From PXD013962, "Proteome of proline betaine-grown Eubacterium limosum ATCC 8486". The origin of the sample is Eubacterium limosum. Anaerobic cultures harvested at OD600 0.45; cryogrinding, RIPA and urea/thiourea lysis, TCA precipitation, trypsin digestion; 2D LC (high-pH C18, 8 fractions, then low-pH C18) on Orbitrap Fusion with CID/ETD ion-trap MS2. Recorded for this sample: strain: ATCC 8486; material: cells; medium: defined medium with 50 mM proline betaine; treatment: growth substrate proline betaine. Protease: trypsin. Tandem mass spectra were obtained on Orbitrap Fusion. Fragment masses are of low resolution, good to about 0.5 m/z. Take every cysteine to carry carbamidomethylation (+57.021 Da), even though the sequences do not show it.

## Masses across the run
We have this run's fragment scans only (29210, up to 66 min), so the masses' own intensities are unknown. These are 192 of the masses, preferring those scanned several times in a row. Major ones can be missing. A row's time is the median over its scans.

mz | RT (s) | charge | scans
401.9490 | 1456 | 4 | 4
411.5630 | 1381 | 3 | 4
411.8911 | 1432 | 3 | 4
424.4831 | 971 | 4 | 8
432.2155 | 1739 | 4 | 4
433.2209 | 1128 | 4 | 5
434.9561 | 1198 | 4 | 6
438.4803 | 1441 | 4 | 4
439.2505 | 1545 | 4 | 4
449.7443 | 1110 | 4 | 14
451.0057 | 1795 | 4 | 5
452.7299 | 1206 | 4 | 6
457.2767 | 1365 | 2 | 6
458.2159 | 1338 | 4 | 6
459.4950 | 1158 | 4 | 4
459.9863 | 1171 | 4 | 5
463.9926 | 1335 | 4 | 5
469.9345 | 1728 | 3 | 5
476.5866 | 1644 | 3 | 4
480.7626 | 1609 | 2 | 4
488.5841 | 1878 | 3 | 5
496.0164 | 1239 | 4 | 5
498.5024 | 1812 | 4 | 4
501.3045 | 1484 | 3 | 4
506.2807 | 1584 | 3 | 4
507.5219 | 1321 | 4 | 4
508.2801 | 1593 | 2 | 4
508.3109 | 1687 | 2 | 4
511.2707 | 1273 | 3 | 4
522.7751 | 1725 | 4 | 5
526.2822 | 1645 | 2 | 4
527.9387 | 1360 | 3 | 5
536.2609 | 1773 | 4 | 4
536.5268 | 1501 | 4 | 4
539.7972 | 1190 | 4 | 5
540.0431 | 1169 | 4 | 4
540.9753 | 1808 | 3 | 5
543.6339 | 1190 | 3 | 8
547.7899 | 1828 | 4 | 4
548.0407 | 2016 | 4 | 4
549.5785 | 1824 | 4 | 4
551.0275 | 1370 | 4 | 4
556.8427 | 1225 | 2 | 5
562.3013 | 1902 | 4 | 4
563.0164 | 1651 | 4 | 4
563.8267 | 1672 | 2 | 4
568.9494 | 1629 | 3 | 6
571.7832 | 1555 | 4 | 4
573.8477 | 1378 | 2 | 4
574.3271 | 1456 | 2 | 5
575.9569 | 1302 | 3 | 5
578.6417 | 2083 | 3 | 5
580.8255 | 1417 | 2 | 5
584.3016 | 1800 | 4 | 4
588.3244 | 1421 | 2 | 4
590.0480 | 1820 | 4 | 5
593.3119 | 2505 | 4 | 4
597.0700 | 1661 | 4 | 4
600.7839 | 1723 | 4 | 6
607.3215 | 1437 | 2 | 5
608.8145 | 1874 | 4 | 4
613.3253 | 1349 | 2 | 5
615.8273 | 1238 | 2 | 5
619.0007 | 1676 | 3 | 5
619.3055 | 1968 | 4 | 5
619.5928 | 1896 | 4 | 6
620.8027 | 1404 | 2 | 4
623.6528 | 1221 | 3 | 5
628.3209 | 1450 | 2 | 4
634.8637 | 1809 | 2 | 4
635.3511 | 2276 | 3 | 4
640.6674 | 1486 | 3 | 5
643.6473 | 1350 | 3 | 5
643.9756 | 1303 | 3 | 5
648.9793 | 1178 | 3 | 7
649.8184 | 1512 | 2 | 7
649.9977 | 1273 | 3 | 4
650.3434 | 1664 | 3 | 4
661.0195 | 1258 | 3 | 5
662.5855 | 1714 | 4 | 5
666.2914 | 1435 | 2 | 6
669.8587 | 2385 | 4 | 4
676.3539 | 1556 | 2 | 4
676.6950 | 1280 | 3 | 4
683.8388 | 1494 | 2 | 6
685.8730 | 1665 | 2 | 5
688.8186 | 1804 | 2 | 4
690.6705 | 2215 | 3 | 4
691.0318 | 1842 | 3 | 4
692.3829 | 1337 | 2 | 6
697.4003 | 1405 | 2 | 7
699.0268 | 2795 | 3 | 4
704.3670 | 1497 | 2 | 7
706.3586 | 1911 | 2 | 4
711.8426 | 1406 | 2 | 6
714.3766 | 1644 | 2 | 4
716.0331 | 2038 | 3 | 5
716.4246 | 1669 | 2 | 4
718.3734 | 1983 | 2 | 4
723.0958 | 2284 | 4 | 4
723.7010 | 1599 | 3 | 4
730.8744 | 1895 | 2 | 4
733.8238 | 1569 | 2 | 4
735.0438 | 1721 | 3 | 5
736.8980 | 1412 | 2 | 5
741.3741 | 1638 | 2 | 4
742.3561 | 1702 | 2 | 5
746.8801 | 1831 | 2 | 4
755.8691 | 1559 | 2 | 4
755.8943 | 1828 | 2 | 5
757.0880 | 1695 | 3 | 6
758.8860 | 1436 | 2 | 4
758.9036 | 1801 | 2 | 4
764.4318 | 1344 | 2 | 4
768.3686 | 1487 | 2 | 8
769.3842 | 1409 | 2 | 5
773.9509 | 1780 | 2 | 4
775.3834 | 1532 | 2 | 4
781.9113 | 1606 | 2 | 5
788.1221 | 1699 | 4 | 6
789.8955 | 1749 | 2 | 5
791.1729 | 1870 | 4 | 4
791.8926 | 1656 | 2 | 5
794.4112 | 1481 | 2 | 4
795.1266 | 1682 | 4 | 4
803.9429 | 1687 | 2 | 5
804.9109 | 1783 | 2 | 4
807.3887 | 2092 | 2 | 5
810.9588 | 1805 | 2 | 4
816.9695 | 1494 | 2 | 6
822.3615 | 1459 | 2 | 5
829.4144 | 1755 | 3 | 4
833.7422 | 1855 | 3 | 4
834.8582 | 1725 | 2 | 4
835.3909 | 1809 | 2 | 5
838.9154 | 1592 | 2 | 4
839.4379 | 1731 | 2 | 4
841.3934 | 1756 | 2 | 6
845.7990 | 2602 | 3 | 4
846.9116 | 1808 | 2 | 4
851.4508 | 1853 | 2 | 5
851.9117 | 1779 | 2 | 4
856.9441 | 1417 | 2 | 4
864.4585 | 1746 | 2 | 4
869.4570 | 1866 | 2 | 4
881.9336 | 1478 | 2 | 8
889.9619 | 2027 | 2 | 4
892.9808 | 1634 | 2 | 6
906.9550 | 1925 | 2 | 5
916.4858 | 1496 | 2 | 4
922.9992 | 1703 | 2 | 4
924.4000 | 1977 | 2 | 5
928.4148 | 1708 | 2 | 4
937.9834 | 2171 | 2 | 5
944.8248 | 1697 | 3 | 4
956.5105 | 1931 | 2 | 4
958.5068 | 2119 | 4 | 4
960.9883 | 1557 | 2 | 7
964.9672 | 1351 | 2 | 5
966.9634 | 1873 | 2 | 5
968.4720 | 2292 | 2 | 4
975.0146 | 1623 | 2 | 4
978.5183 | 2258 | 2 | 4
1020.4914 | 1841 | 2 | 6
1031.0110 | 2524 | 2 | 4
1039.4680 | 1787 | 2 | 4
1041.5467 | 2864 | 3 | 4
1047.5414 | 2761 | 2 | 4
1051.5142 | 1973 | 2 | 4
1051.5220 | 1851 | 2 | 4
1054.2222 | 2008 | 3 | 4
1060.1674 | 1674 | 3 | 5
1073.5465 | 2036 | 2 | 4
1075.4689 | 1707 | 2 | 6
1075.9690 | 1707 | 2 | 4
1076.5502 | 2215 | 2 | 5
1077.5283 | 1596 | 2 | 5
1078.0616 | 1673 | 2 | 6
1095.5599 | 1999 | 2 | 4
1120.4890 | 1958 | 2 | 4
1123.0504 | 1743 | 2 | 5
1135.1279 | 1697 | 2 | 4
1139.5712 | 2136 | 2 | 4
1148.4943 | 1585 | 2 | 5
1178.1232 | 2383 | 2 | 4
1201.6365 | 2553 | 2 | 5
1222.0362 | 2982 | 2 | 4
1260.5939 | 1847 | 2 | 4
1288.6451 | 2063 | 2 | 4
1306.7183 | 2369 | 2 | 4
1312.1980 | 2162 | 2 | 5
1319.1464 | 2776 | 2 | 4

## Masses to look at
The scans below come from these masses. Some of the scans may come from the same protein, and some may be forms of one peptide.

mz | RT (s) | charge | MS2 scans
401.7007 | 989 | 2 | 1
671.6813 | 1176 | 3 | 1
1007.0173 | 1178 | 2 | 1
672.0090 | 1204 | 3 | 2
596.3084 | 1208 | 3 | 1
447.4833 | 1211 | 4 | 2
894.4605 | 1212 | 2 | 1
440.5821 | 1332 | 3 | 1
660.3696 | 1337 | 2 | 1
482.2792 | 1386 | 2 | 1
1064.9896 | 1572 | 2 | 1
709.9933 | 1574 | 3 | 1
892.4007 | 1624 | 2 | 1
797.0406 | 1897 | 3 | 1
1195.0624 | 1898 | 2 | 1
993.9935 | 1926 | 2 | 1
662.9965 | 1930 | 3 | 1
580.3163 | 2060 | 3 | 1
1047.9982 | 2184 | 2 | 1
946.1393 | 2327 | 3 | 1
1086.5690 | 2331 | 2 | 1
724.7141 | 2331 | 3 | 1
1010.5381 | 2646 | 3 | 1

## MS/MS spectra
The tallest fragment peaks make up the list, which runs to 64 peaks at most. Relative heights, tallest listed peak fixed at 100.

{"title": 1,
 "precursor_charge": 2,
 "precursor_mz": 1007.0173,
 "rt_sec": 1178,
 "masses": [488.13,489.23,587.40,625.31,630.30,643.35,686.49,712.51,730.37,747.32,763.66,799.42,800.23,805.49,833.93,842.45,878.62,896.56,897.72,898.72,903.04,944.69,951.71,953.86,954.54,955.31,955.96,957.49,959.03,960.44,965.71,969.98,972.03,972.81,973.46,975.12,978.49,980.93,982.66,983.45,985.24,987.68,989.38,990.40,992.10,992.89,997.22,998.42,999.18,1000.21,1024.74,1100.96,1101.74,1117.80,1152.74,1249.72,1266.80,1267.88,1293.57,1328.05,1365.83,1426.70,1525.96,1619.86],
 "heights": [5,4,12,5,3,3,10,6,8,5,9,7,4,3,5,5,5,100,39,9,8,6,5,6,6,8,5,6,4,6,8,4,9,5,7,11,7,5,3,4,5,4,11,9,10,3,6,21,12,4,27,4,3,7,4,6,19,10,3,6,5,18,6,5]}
Fragment annotation:
- 587.40: y(5)
- 630.30: b(6)-H2O
- 686.49: y(6)
- 730.37: b(7)-NH3
- 747.32: b(7)
- 763.66: y(13)^2 or b(14)^2
- 799.42: y(7)
- 800.23: y(7) iso1
- 878.62: y(8)-H2O
- 896.56: y(8)
- 897.72: y(8) iso1
- 989.38: b(9)
- 990.40: b(9) iso1
- 1024.74: y(9)
- 1152.74: y(10)
- 1249.72: y(11)-NH3
- 1266.80: y(11)
- 1267.88: y(11) iso1
- 1365.83: y(12)
- 1426.70: b(13)
Best candidate: SNQGTCVNQKPLVVQGQR
How sure: high

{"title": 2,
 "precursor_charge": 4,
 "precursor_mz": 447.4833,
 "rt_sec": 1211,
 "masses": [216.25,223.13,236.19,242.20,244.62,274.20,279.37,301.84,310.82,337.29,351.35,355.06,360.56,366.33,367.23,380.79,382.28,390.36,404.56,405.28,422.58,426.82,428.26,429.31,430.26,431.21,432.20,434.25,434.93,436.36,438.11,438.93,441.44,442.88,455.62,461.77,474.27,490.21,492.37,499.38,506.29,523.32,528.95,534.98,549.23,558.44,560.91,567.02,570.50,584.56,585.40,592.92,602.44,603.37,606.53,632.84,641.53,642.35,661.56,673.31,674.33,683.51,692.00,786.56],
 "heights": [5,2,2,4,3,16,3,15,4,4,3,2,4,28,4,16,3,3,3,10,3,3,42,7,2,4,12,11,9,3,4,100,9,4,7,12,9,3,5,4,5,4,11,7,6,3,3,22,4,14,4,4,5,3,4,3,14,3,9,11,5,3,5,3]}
Fragment annotation:
- 274.20: y(2)
- 405.28: y(3)
- 428.26: b(12)^3 or y(8)-H2O^2
- 461.77: b(13)^3
- 584.56: b(11)^2
- 641.53: b(12)^2
- 673.31: b(6)
- 674.33: b(6) iso1
Best candidate: ANKDEDLKPGVNTMVR
How sure: high

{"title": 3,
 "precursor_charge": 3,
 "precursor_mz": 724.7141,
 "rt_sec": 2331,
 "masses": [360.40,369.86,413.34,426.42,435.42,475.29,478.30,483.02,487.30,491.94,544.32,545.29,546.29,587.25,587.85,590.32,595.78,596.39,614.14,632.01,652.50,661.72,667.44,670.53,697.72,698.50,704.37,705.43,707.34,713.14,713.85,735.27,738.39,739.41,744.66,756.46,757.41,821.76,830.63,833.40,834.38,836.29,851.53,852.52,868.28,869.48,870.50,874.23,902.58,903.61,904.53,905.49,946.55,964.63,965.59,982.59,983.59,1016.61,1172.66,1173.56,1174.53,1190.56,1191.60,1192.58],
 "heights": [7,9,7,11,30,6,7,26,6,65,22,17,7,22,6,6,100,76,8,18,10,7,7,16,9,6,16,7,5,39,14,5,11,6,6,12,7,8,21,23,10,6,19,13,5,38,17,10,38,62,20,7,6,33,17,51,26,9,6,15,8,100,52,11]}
Fragment annotation:
- 435.42: b(9)^2
- 475.29: y(4)
- 483.02: b(10)-H2O^2
- 491.94: b(10)^2
- 590.32: y(5)
- 595.78: y(10)^2
- 652.50: y(11)^2
- 667.44: b(7)-H2O
- 670.53: b(13)^2
- 704.37: y(6)
- 705.43: y(6) iso1
- 738.39: b(8)-H2O
- 744.66: y(13)^2
- 756.46: b(8)
- 757.41: b(8) iso1
- 830.63: y(15)^2
- 833.40: y(7)
- 834.38: y(7) iso1
- 851.53: b(9)-H2O
- 869.48: b(9)
- 870.50: b(9) iso1
- 946.55: y(8)
- 982.59: b(10)
- 983.59: b(10) iso1
- 1173.56: y(10)-NH3
- 1174.53: y(10)-NH3 iso1
- 1190.56: y(10)
- 1191.60: y(10) iso1
Best candidate: QVVSVATALIPFLENDDANR
How sure: high

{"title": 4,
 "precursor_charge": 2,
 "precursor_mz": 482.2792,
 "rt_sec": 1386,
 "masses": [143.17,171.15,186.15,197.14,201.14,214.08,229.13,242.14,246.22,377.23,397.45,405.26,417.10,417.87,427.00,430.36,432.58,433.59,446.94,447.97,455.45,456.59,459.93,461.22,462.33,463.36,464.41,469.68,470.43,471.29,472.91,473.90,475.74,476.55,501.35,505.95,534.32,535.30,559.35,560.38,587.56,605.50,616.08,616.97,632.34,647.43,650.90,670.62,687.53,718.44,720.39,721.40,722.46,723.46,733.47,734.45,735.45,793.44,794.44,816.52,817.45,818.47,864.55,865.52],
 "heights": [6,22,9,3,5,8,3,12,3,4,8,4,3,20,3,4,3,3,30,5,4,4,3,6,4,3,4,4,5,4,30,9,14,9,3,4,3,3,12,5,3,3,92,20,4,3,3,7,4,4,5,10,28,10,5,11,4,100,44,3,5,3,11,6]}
Fragment annotation:
- 143.17: a(2)
- 171.15: b(2)
- 214.08: a(3)
- 229.13: y(2)-NH3
- 242.14: b(3)
- 246.22: y(2)
- 377.23: a(4)
- 405.26: b(4)
- 430.36: y(4)
- 534.32: b(5)
- 559.35: y(5)
- 560.38: y(5) iso1
- 718.44: b(7)
- 722.46: y(6)
- 723.46: y(6) iso1
- 793.44: y(7)
- 794.44: y(7) iso1
- 817.45: b(8)
- 818.47: b(8) iso1
- 864.55: y(8)
- 865.52: y(8) iso1
Best candidate: VAAYEAIVK
How sure: high

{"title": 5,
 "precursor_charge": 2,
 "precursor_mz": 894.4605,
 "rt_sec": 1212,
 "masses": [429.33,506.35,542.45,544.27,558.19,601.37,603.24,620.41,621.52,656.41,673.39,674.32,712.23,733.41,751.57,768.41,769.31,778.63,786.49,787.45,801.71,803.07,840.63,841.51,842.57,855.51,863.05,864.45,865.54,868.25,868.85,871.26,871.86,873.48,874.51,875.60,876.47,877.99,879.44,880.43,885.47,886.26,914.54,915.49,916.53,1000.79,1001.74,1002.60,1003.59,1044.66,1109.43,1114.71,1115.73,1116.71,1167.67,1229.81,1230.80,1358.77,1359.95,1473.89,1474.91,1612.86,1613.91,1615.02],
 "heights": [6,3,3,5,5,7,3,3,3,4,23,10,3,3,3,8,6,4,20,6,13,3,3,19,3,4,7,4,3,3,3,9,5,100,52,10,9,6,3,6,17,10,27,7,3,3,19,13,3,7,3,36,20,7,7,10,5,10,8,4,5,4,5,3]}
Fragment annotation:
- 429.33: b(4)
- 506.35: y(4)
- 620.41: y(5)
- 656.41: b(6)-NH3
- 673.39: b(6)
- 674.32: b(6) iso1
- 768.41: b(7)-H2O
- 786.49: b(7)
- 787.45: b(7) iso1
- 801.71: y(14)^2
- 855.51: y(8)-H2O
- 873.48: y(8)
- 874.51: y(8) iso1
- 914.54: b(8)
- 915.49: b(8) iso1
- 1001.74: y(9)
- 1002.60: y(9) iso1
- 1114.71: y(10)
- 1115.73: y(10) iso1
- 1167.67: b(11)
- 1229.81: y(11)
- 1230.80: y(11) iso1
- 1358.77: y(12)
- 1359.95: y(12) iso1
- 1473.89: y(13)
- 1612.86: b(15)
Best candidate: ANKDEDLKPGVNTMVR isolated at M+1
How sure: high

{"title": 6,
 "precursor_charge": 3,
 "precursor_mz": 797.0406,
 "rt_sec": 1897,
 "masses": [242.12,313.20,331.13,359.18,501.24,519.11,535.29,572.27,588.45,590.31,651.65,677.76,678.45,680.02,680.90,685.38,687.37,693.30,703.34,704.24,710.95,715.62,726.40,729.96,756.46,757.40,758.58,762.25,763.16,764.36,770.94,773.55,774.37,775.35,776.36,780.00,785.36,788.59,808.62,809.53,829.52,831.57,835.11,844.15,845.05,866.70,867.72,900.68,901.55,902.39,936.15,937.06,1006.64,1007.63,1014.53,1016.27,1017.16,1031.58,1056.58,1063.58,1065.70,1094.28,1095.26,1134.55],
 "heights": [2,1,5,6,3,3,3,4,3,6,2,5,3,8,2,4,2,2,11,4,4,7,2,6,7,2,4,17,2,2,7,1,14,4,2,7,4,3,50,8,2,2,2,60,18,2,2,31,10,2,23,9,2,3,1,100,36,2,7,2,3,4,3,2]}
Fragment annotation:
- 359.18: b(4)
- 501.24: b(5)-H2O
- 519.11: b(5)
- 572.27: b(6)-H2O
- 590.31: b(6)
- 680.02: y(12)^2
- 685.38: b(7)-H2O
- 703.34: b(7)
- 704.24: b(7) iso1
- 715.62: y(13)^2
- 756.46: b(8)-H2O
- 757.40: b(8)-H2O iso1
- 774.37: b(8)
- 775.35: b(8) iso1
- 780.00: y(14)^2
- 808.62: y(15)^2
- 831.57: b(9)
- 844.15: y(16)^2
- 900.68: y(17)^2
- 936.15: y(18)^2
- 1016.27: y(19)^2
- 1065.70: y(20)^2
- 1094.28: y(21)^2
Best candidate: DSGVCAIAGEAGTVEFVDADHIR
How sure: high

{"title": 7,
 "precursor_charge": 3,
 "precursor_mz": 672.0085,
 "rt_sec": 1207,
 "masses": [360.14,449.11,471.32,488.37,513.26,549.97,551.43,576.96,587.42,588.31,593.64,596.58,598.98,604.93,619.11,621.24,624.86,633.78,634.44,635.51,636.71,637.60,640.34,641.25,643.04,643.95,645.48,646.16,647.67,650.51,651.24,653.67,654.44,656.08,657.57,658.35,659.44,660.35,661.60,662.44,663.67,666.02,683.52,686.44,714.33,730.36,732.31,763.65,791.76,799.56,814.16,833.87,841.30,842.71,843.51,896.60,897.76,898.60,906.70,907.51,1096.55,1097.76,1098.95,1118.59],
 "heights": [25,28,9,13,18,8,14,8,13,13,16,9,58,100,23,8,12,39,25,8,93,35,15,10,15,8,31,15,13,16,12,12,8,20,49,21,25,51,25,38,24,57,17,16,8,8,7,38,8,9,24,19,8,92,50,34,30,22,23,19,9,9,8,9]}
Compared with scan 1, this peptide measures about 0.98 Da heavier. Recurring here: scan 1's y(5), y(6), y(7) and y(8).
Fragment annotation:
- 360.14: y(3)
- 471.32: y(4)-NH3 or b(5)-H2O
- 488.37: y(4)
- 576.96: y(10)^2
- 587.42: y(5)
- 604.93: y(16)^3
- 633.78: y(11)^2
- 666.02: precursor-H2O^3
- 683.52: y(12)^2
- 686.44: y(6)
- 714.33: b(13)^2
- 730.36: b(7)-H2O
- 763.65: y(13)^2
- 799.56: y(7)
- 814.16: y(14)^2
- 842.71: y(15)^2
- 896.60: y(8)
- 906.70: y(16)^2
- 1118.59: b(10)
Best candidate: SN[+0.9840]QGTCVNQKPLVVQGQR
How sure: medium
Other possibilities: SNQ[+0.9840]GTCVNQKPLVVQGQR (very low); SNQGTCVN[+0.9840]QKPLVVQGQR (very low)
The peaks do not settle the modification site.

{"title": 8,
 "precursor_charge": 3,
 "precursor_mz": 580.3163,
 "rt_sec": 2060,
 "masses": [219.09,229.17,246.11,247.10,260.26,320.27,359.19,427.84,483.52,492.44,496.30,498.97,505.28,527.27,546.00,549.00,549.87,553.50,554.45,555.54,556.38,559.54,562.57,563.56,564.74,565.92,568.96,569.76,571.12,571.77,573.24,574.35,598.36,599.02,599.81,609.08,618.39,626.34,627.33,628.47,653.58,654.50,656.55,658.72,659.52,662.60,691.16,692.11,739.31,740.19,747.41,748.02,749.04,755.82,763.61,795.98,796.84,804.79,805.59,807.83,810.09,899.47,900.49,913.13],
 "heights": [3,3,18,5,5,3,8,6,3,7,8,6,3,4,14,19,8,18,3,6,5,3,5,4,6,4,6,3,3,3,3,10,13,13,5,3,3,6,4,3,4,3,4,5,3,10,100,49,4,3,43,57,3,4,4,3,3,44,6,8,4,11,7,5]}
Fragment annotation:
- 246.11: y(2) or b(2)
- 359.19: b(3)
- 427.84: y(8)^2
- 505.28: y(5)
- 549.00: y(10)^2
- 574.35: precursor-H2O^3
- 598.36: y(11)^2
- 618.39: y(6)
- 662.60: y(12)^2
- 691.16: y(13)^2
- 747.41: y(14)^2 or b(14)^2
- 804.79: y(15)^2
Best candidate: MNIGQVLEVHLGMAVK
How sure: high

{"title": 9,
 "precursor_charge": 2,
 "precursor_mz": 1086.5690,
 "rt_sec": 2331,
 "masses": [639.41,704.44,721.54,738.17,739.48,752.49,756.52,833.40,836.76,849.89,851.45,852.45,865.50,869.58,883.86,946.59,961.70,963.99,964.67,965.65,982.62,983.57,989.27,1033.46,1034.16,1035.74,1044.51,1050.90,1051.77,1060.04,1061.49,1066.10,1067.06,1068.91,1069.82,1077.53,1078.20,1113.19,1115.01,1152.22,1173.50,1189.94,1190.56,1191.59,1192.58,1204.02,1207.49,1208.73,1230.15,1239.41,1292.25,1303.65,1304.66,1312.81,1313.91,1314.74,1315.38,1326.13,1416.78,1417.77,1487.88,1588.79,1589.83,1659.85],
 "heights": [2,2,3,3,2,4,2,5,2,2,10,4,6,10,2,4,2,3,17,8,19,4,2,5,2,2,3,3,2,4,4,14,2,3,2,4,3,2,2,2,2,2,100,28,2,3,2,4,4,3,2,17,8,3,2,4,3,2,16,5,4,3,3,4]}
The same neutral mass as scan 3, in a different charge state and at about the same time. Recurring here: that scan's b(8), b(9), b(10), y(6), y(7), y(8) and y(10).
Fragment annotation:
- 704.44: y(6)
- 739.48: b(8)-NH3
- 756.52: b(8)
- 833.40: y(7)
- 851.45: b(9)-H2O
- 869.58: b(9)
- 946.59: y(8)
- 964.67: b(10)-H2O
- 982.62: b(10)
- 983.57: b(10) iso1
- 1173.50: y(10)-NH3
- 1190.56: y(10)
- 1191.59: y(10) iso1
- 1208.73: b(12)-H2O
- 1303.65: y(11)
- 1304.66: y(11) iso1
- 1416.78: y(12)
- 1417.77: y(12) iso1
- 1487.88: y(13)
- 1588.79: y(14)
- 1589.83: y(14) iso1
- 1659.85: y(15)
Best candidate: QVVSVATALIPFLENDDANR
How sure: fairly high

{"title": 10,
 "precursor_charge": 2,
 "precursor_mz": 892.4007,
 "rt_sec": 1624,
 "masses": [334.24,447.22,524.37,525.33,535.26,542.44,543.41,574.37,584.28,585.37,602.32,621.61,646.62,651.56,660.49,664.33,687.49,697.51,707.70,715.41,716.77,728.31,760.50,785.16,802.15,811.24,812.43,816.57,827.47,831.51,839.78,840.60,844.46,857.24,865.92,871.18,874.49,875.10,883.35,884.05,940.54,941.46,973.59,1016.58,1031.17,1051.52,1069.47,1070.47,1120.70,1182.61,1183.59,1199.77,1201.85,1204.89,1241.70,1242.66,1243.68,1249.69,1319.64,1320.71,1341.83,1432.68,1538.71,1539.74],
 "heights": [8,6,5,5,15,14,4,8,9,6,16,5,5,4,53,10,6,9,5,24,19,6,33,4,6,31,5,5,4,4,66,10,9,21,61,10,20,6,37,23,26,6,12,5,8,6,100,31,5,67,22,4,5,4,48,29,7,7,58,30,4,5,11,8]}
Fragment annotation:
- 334.24: b(3)-H2O
- 447.22: b(4)-H2O
- 535.26: y(4)
- 574.37: a(5)
- 584.28: b(5)-H2O
- 602.32: b(5)
- 660.49: y(10)^2
- 664.33: y(5)
- 687.49: a(6)
- 697.51: b(6)-H2O
- 715.41: b(6)
- 716.77: y(11)^2
- 760.50: y(12)^2
- 811.24: y(6) or y(13)^2
- 816.57: a(7)
- 827.47: b(7)-NH3
- 844.46: b(7)
- 883.35: precursor-H2O^2
- 940.54: y(7)
- 941.46: y(7) iso1
- 973.59: b(8)
- 1051.52: y(8)-H2O
- 1069.47: y(8)
- 1070.47: y(8) iso1
- 1120.70: b(9)
- 1182.61: y(9)
- 1183.59: y(9) iso1
- 1249.69: b(10)
- 1319.64: y(10)
- 1320.71: y(10) iso1
- 1432.68: y(11)
- 1538.71: b(12)
- 1539.74: b(12) iso1
Best candidate: YTSIHIEEFECEAR
How sure: high

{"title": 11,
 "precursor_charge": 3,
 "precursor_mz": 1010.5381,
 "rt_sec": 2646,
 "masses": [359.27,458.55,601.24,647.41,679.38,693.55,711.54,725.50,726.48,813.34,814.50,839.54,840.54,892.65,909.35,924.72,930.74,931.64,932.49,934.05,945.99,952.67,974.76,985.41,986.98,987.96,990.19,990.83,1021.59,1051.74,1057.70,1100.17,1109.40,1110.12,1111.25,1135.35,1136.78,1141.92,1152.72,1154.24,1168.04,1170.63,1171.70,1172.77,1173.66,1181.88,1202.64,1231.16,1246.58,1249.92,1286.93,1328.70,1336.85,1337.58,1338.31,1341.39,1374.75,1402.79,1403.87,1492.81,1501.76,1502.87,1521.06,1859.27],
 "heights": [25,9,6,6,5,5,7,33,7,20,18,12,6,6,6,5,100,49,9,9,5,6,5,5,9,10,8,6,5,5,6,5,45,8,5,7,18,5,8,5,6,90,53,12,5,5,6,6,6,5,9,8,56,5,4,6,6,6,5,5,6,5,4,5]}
Fragment annotation:
- 359.27: y(3)
- 725.50: y(7)
- 726.48: y(7) iso1
- 813.34: b(7)
- 839.54: y(8)
- 840.54: y(8) iso1
- 930.74: y(18)^2
- 952.67: y(9)
- 986.98: y(19)^2
- 990.19: b(18)^2
- 1057.70: b(9)
- 1100.17: y(21)-H2O^2
- 1109.40: y(21)^2
- 1152.72: b(10)-H2O
- 1170.63: b(10)
- 1171.70: b(10) iso1
- 1286.93: b(24)^2
Best candidate: VLPQEDMPFLPDGTPLDIVLNPLGVPSR
How sure: fairly high

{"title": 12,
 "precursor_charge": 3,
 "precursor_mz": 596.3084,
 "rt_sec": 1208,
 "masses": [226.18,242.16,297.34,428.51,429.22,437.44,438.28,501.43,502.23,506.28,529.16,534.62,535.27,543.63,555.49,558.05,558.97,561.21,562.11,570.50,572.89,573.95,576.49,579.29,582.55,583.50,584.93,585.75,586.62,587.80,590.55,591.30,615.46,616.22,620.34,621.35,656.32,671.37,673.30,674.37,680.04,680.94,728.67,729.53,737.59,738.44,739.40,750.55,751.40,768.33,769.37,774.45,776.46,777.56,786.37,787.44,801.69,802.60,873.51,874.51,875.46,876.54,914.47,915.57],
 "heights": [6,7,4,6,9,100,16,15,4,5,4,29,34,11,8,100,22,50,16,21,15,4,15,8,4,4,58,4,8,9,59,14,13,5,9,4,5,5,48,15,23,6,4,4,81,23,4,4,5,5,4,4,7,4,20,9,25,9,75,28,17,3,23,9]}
Fragment annotation:
- 429.22: b(4)
- 437.44: y(8)^2
- 501.43: y(9)^2
- 534.62: b(10)^2 or y(14)^3
- 558.05: y(10)^2
- 572.89: y(15)^3
- 590.55: precursor-H2O^3
- 615.46: y(11)^2
- 620.34: y(5)
- 621.35: y(5) iso1
- 656.32: b(6)-NH3
- 673.30: b(6)
- 674.37: b(6) iso1
- 680.04: y(12)^2
- 737.59: y(13)^2
- 768.33: b(7)-H2O
- 776.46: y(7)
- 777.56: y(7) iso1
- 786.37: b(7)
- 787.44: b(7) iso1
- 801.69: y(14)^2
- 873.51: y(8)
- 874.51: y(8) iso1
- 914.47: b(8)
- 915.57: b(8) iso1
Best candidate: ANKDEDLKPGVNTMVR
How sure: high

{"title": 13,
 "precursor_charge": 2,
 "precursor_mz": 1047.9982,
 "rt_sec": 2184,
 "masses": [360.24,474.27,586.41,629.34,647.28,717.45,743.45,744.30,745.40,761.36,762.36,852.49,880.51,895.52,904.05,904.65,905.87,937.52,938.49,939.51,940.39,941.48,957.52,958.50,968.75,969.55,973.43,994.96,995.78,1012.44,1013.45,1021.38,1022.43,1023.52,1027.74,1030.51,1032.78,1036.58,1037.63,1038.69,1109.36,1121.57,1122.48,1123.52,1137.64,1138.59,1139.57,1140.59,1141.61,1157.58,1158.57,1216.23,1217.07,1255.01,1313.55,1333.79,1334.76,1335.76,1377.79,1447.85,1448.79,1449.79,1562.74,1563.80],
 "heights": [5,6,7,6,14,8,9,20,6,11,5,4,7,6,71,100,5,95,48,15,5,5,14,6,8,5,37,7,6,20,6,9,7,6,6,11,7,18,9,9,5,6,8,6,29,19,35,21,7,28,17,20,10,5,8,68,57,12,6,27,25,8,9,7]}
Fragment annotation:
- 586.41: y(4)
- 629.34: b(6)-H2O
- 647.28: b(6)
- 717.45: y(5)
- 743.45: b(7)-H2O
- 744.30: b(7)-NH3
- 745.40: b(7)-NH3 iso1
- 761.36: b(7)
- 762.36: b(7) iso1
- 880.51: y(6)
- 904.05: y(15)^2
- 937.52: y(7)
- 938.49: y(7) iso1
- 957.52: b(9)
- 958.50: b(9) iso1
- 968.75: y(16)^2
- 1030.51: a(10)
- 1036.58: y(8)
- 1037.63: y(8) iso1
- 1038.69: precursor-H2O^2
- 1137.64: y(9)
- 1138.59: y(9) iso1
- 1139.57: b(11)-H2O
- 1157.58: b(11)
- 1158.57: b(11) iso1
- 1333.79: y(11)
- 1334.76: y(11) iso1
- 1377.79: b(13)
- 1447.85: y(12)
- 1448.79: y(12) iso1
- 1562.74: y(13)
- 1563.80: y(13) iso1
Best candidate: TGEPFDNPVTVGYMYYLK isolated at M+1
How sure: high

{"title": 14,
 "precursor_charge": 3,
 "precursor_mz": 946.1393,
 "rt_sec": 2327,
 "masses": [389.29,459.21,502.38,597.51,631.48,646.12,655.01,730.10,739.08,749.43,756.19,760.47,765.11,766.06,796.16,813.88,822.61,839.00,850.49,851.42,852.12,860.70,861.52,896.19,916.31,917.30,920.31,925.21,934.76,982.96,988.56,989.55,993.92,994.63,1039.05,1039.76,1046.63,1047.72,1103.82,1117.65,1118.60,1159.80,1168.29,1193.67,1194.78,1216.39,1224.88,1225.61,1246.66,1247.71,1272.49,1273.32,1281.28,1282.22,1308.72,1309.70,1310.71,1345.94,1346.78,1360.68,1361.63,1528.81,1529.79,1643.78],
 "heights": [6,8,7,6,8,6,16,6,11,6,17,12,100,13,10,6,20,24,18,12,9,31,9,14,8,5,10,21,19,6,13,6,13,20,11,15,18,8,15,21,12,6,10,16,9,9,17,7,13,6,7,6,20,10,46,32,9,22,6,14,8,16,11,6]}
Fragment annotation:
- 389.29: y(3)
- 502.38: y(4)
- 597.51: b(11)^2
- 631.48: y(5)
- 646.12: b(12)-H2O^2
- 655.01: b(12)^2
- 730.10: b(14)-H2O^2
- 739.08: b(14)^2
- 749.43: b(7)
- 760.47: y(6)
- 765.11: y(13)^2
- 796.16: b(15)^2
- 822.61: y(14)^2
- 850.49: b(8)
- 851.42: b(8) iso1
- 860.70: b(16)^2
- 896.19: y(15)^2
- 925.21: b(17)^2
- 982.96: b(18)^2
- 988.56: y(8)
- 989.55: y(8) iso1
- 993.92: y(17)^2
- 1039.05: b(19)^2
- 1046.63: b(10)
- 1047.72: b(10) iso1
- 1103.82: b(20)^2
- 1117.65: y(9)
- 1118.60: y(9) iso1
- 1168.29: b(21)^2
- 1193.67: b(11)
- 1194.78: b(11) iso1
- 1224.88: b(22)^2
- 1246.66: y(10)
- 1247.71: y(10) iso1
- 1281.28: b(23)^2
- 1308.72: b(12)
- 1309.70: b(12) iso1
- 1345.94: b(24)^2
- 1360.68: y(11)
- 1361.63: y(11) iso1
- 1528.81: y(13)
- 1529.79: y(13) iso1
- 1643.78: y(14)
Best candidate: ALGWHIATPVFDPANEEDIEELLEK
How sure: high

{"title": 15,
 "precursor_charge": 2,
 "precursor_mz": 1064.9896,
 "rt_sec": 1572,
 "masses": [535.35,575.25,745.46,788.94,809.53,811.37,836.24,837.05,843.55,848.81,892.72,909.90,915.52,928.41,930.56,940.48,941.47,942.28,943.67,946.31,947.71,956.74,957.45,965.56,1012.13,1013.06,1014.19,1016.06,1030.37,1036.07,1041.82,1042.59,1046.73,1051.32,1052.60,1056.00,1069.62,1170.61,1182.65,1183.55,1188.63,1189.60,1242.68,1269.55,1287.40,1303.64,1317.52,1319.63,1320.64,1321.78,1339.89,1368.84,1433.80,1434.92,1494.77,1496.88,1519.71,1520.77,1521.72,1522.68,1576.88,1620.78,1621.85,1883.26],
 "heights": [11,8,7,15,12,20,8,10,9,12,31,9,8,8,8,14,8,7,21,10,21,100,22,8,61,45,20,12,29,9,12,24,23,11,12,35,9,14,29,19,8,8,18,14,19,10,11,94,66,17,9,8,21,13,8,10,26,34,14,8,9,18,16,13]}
Fragment annotation:
- 535.35: y(4)
- 809.53: b(7)
- 811.37: y(6)
- 892.72: y(14)^2
- 928.41: b(8)-H2O
- 940.48: y(7)
- 941.47: y(7) iso1
- 956.74: y(15)^2
- 1042.59: b(9)-NH3
- 1170.61: b(10)-H2O
- 1182.65: y(9)
- 1183.55: y(9) iso1
- 1188.63: b(10)
- 1189.60: b(10) iso1
- 1319.63: y(10)
- 1320.64: y(10) iso1
- 1519.71: y(12)
- 1620.78: y(13)
- 1621.85: y(13) iso1
Best candidate: TDKYTSIHIEEFECEAR isolated at M+1
How sure: high

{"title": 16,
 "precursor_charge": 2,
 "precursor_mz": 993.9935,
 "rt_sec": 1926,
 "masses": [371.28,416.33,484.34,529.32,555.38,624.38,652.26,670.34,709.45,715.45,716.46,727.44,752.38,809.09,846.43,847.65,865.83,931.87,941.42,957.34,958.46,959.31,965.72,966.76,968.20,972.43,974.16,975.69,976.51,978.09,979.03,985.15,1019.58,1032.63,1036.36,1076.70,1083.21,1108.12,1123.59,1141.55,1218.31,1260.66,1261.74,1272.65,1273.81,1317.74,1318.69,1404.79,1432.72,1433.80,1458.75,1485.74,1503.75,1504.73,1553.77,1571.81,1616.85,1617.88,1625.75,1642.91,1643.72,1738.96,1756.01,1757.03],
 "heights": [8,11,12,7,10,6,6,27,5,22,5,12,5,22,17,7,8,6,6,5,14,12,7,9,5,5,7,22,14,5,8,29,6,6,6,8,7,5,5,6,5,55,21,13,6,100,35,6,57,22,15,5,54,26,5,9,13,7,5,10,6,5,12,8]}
Fragment annotation:
- 371.28: b(4)
- 416.33: y(4)
- 484.34: b(5)
- 529.32: y(5)
- 555.38: b(6)
- 652.26: b(7)-H2O
- 670.34: b(7)
- 709.45: b(8)-H2O
- 715.45: y(7)
- 716.46: y(7) iso1
- 727.44: b(8)
- 752.38: y(15)^2
- 809.09: y(16)^2
- 846.43: y(8)
- 958.46: y(19)^2 or y(9)-NH3
- 975.69: y(9)
- 976.51: y(9) iso1
- 985.15: precursor-H2O^2
- 1076.70: y(10)
- 1123.59: b(12)-H2O
- 1141.55: b(12)
- 1260.66: y(12)
- 1261.74: y(12) iso1
- 1272.65: b(13)
- 1273.81: b(13) iso1
- 1317.74: y(13)
- 1318.69: y(13) iso1
- 1432.72: y(14)
- 1433.80: y(14) iso1
- 1458.75: b(15)
- 1485.74: y(15)-H2O
- 1503.75: y(15)
- 1504.73: y(15) iso1
- 1553.77: b(16)-H2O
- 1571.81: b(16)
- 1616.85: y(16)
- 1617.88: y(16) iso1
- 1625.75: b(17)-NH3
- 1642.91: b(17)
- 1643.72: b(17) iso1
- 1756.01: b(18)
- 1757.03: b(18) iso1
Best candidate: AGEIIADGPSTEMGELALGR
How sure: high

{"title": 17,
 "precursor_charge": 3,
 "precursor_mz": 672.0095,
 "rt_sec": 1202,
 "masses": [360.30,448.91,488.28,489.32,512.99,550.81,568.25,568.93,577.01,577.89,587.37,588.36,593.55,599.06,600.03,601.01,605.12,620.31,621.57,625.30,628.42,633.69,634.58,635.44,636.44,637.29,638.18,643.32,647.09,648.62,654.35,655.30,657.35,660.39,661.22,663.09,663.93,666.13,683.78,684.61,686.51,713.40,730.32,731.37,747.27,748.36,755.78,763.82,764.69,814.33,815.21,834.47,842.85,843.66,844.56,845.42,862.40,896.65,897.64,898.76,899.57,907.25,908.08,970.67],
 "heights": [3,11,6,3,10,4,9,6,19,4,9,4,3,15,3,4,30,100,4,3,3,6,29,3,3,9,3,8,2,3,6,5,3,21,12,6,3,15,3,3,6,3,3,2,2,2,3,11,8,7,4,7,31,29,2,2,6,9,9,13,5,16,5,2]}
Against scan 1, the neutral mass is about 0.99 Da heavier. Recurring here: scan 1's b(7), y(5), y(6) and y(8).
Fragment annotation:
- 360.30: y(3)
- 448.91: y(8)^2
- 512.99: y(9)^2
- 577.01: y(10)^2
- 587.37: y(5)
- 588.36: y(5) iso1
- 605.12: y(16)^3
- 620.31: a(6)
- 634.58: y(11)^2
- 666.13: precursor-H2O^3
- 686.51: y(6)
- 747.27: b(7)
- 763.82: y(13)^2 or b(14)^2
- 842.85: y(15)^2
- 862.40: b(8)
- 896.65: y(8)
- 907.25: y(16)^2
Best candidate: SNQGTCVN[+0.9840]QKPLVVQGQR
How sure: fairly high

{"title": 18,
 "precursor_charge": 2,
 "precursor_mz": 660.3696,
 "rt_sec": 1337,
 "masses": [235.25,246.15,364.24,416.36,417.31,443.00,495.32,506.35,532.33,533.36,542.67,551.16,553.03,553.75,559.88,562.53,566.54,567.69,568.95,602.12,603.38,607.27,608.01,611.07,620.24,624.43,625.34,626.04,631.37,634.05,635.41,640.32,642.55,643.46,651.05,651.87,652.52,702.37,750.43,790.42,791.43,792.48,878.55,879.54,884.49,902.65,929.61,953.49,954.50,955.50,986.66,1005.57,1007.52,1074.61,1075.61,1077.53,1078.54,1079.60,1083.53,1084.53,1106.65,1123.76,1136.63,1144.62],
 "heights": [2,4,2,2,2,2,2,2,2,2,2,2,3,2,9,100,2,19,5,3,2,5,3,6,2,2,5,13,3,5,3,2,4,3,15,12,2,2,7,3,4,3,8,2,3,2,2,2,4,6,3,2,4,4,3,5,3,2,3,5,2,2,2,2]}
Fragment annotation:
- 246.15: y(2)
- 562.53: y(11)^2
- 651.05: precursor-H2O^2
- 986.66: y(10)
- 1074.61: b(11)
- 1075.61: b(11) iso1
- 1106.65: y(11)-NH3
Best candidate: VPHGEAGIVVDVK
How sure: fairly high

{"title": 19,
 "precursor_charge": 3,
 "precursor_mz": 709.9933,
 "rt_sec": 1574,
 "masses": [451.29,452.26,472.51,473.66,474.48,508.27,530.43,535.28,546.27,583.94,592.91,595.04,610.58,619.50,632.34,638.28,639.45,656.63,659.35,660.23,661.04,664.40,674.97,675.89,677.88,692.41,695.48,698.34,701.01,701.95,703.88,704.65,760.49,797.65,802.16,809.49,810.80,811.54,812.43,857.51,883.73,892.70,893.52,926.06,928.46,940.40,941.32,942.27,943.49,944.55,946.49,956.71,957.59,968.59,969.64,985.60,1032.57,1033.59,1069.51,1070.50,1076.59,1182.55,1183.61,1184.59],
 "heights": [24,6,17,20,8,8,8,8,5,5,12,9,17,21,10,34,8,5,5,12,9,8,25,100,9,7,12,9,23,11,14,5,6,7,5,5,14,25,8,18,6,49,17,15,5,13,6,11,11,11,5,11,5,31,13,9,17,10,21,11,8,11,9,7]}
Compared with scan 10, the neutral mass is about 344.17 Da heavier. Shared peaks include scan 10's y(5), y(7), y(8), y(9), y(10)^2 and y(12)^2. Moved by the same mass: scan 10's b(5) to 946.49 (b(8) here).
Fragment annotation:
- 473.66: b(8)^2
- 508.27: b(4)
- 530.43: b(9)^2
- 595.04: b(10)^2
- 638.28: y(15)^3
- 659.35: b(11)^2
- 660.23: y(10)^2
- 664.40: y(5)
- 760.49: y(12)^2
- 797.65: b(13)^2
- 809.49: b(7)
- 810.80: y(13)^2
- 811.54: y(6)
- 812.43: y(6) iso1
- 892.70: y(14)^2
- 928.46: b(8)-H2O
- 940.40: y(7)
- 941.32: y(7) iso1
- 942.27: b(15)^2
- 946.49: b(8)
- 956.71: y(15)^2
- 968.59: b(16)-H2O^2
- 1069.51: y(8)
- 1070.50: y(8) iso1
- 1182.55: y(9)
- 1183.61: y(9) iso1
Best candidate: TDKYTSIHIEEFECEAR
How sure: high

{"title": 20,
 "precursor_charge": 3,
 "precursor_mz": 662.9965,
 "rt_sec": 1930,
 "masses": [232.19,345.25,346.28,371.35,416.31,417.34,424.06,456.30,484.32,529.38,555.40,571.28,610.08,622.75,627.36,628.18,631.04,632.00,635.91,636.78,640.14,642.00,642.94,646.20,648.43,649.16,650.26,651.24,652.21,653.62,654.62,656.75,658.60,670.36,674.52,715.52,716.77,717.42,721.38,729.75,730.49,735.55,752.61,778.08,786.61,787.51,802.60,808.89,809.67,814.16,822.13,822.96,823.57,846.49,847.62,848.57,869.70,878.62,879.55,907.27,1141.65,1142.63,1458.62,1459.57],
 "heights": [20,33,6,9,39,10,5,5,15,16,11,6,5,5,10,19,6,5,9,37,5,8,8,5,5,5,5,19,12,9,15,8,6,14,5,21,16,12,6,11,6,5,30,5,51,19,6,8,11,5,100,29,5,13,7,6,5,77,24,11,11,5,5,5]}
The same neutral mass as scan 16, in a different charge state and at about the same time. The peaks in common include that scan's b(12), b(15), y(4), y(5), y(7), y(8), y(15)^2 and y(16)^2.
Fragment annotation:
- 232.19: y(2)
- 345.25: y(3)
- 371.35: b(4)
- 416.31: y(4)
- 417.34: y(4) iso1
- 484.32: b(5)
- 529.38: y(5)
- 555.40: b(6)
- 571.28: b(12)^2
- 631.04: y(12)^2
- 636.78: b(13)^2
- 670.36: b(7)
- 715.52: y(7)
- 729.75: b(15)^2
- 752.61: y(15)^2
- 786.61: b(16)^2
- 808.89: y(16)^2
- 822.13: b(17)^2
- 846.49: y(8)
- 847.62: y(8) iso1
- 878.62: b(18)^2
- 907.27: b(19)^2
- 1141.65: b(12)
- 1142.63: b(12) iso1
- 1458.62: b(15)
- 1459.57: b(15) iso1
Best candidate: AGEIIADGPSTEMGELALGR
How sure: high

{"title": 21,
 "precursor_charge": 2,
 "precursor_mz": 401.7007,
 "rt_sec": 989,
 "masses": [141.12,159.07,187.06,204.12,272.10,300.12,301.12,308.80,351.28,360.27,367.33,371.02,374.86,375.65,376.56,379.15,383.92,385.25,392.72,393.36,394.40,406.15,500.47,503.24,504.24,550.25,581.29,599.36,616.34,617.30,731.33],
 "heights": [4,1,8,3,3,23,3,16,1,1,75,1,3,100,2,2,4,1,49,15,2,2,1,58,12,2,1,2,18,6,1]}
Fragment annotation:
- 159.07: a(2)
- 187.06: b(2)
- 204.12: y(2)
- 272.10: a(3)
- 300.12: b(3)
- 308.80: y(6)^2
- 379.15: b(4)-H2O
- 392.72: precursor-H2O^2
- 503.24: y(5)
- 504.24: y(5) iso1
- 581.29: b(6)-H2O
- 616.34: y(6)
- 617.30: y(6) iso1
Best candidate: ADLPSDGK
How sure: high

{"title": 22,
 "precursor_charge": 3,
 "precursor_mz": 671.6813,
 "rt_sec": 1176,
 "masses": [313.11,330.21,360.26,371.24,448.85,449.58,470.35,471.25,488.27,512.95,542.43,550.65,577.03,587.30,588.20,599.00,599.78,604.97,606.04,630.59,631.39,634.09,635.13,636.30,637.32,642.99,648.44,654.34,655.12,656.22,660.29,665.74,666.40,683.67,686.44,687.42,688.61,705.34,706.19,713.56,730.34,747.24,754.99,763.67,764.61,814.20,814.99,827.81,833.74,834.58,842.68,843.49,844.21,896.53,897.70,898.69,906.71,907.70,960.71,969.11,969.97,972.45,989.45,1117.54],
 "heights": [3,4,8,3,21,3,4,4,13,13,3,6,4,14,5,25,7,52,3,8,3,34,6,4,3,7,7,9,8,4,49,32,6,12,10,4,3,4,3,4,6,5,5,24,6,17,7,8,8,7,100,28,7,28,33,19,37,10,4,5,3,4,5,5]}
Same neutral mass as scan 1, at another charge and at about the same time. The peaks in common include that scan's b(7), b(9), y(5), y(6) and y(8).
Fragment annotation:
- 313.11: b(3)-NH3
- 330.21: b(3)
- 360.26: y(3)
- 448.85: y(8)^2
- 488.27: y(4) or b(5)
- 512.95: y(9)^2
- 577.03: y(10)^2
- 587.30: y(5)
- 588.20: y(5) iso1
- 599.00: b(11)-H2O^2 or y(16)-H2O^3
- 604.97: y(16)^3
- 634.09: y(11)^2
- 665.74: precursor-H2O^3
- 683.67: y(12)^2
- 686.44: y(6)
- 687.42: y(6) iso1
- 730.34: b(7)-NH3
- 747.24: b(7)
- 763.67: y(13)^2 or b(14)^2
- 814.20: y(14)^2
- 842.68: y(15)^2
- 896.53: y(8)
- 897.70: y(16)-H2O^2
- 906.71: y(16)^2
- 972.45: b(9)-NH3
- 989.45: b(9)
- 1117.54: b(10)
Best candidate: SNQGTCVNQKPLVVQGQR
How sure: high

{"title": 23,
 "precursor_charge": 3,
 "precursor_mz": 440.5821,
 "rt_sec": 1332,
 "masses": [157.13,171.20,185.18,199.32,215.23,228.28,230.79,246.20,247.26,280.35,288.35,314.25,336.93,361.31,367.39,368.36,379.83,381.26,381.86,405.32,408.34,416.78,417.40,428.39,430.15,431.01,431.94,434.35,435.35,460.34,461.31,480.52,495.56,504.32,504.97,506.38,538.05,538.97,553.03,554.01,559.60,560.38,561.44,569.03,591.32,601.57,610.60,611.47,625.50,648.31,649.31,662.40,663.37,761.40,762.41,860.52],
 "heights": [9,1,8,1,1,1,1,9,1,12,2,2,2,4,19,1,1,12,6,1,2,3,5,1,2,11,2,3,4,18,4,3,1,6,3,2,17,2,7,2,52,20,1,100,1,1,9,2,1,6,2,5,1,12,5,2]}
Fragment annotation:
- 246.20: y(2)
- 280.35: y(5)^2
- 336.93: y(6)^2
- 361.31: y(3)
- 381.26: b(8)^2
- 431.01: b(9)^2
- 460.34: y(4)
- 461.31: y(4) iso1
- 480.52: b(10)^2
- 538.05: b(11)^2
- 559.60: y(5)
- 591.32: b(6)
- 648.31: b(7)
- 649.31: b(7) iso1
- 761.40: b(8)
- 762.41: b(8) iso1
- 860.52: b(9)
Best candidate: VPHGEAGIVVDVK
How sure: high

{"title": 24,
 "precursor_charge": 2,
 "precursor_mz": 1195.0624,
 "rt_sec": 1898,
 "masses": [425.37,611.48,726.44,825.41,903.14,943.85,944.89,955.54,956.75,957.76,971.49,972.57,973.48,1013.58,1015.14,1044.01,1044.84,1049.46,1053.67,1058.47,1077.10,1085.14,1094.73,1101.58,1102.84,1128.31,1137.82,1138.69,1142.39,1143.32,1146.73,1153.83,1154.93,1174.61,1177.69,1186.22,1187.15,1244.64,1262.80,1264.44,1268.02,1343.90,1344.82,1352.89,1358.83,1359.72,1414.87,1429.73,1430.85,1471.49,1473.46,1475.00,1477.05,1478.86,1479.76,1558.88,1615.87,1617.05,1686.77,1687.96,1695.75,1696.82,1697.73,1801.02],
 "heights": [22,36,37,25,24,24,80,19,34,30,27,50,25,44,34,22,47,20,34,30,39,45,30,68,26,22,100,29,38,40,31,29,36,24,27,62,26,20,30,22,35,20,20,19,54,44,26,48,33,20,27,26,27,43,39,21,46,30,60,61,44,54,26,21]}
Fragment annotation:
- 425.37: y(3)
- 611.48: y(5)
- 726.44: y(6)
- 825.41: y(7)
- 955.54: y(8)-NH3
- 972.57: y(8)
- 973.48: y(8) iso1
- 1101.58: y(9)
- 1137.82: y(22)^2
- 1186.22: precursor-H2O^2
- 1358.83: y(12)
- 1359.72: y(12) iso1
- 1429.73: y(13)
- 1430.85: y(13) iso1
- 1558.88: y(14)
- 1615.87: y(15)
- 1617.05: y(15) iso1
- 1686.77: y(16)
- 1687.96: y(16) iso1
Best candidate: DSGVCAIAGEAGTVEFVDADHIR
How sure: high

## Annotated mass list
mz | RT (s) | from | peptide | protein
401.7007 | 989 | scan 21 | ADLPSDGK | rpoB
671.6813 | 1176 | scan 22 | SNQGTCVNQKPLVVQGQR | rpoB
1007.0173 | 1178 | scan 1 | SNQGTCVNQKPLVVQGQR | rpoB
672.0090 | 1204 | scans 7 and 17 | SNQGTCVN[+0.9840]QKPLVVQGQR | rpoB
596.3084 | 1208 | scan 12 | ANKDEDLKPGVNTMVR | rpoB
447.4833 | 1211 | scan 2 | ANKDEDLKPGVNTMVR | rpoB
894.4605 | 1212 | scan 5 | ANKDEDLKPGVNTMVR isolated at M+1 | rpoB
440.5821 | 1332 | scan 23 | VPHGEAGIVVDVK | rpoB
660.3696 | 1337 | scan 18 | VPHGEAGIVVDVK | rpoB
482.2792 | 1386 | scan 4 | VAAYEAIVK | rpoB
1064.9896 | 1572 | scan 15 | TDKYTSIHIEEFECEAR isolated at M+1 | rpoB
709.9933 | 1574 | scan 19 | TDKYTSIHIEEFECEAR | rpoB
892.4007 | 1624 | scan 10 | YTSIHIEEFECEAR | rpoB
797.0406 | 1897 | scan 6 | DSGVCAIAGEAGTVEFVDADHIR | rpoB
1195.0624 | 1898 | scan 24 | DSGVCAIAGEAGTVEFVDADHIR | rpoB
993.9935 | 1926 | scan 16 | AGEIIADGPSTEMGELALGR | rpoB
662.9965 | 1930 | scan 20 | AGEIIADGPSTEMGELALGR | rpoB
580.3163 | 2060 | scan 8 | MNIGQVLEVHLGMAVK | rpoB
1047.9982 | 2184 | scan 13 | TGEPFDNPVTVGYMYYLK isolated at M+1 | rpoB
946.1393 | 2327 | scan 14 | ALGWHIATPVFDPANEEDIEELLEK | rpoB
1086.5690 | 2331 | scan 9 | QVVSVATALIPFLENDDANR | rpoB
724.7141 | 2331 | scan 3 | QVVSVATALIPFLENDDANR | rpoB
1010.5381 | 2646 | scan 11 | VLPQEDMPFLPDGTPLDIVLNPLGVPSR | rpoB

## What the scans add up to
- Scans 1, 2, 3, 4, 5, 6, 7, 8, 9, 10, 11, 12, 13, 14, 15, 16, 17, 18, 19, 20, 21, 22, 23 and 24: 14 peptides of DNA-directed RNA polymerase subunit beta (rpoB, A0AAC9W5P9). These scans cover residues 645-664, 697-719, 739-756, 759-778, 805-821, 900-912, 917-932, 960-1036, 1044-1061 and 1129-1137 of its 1227 residues.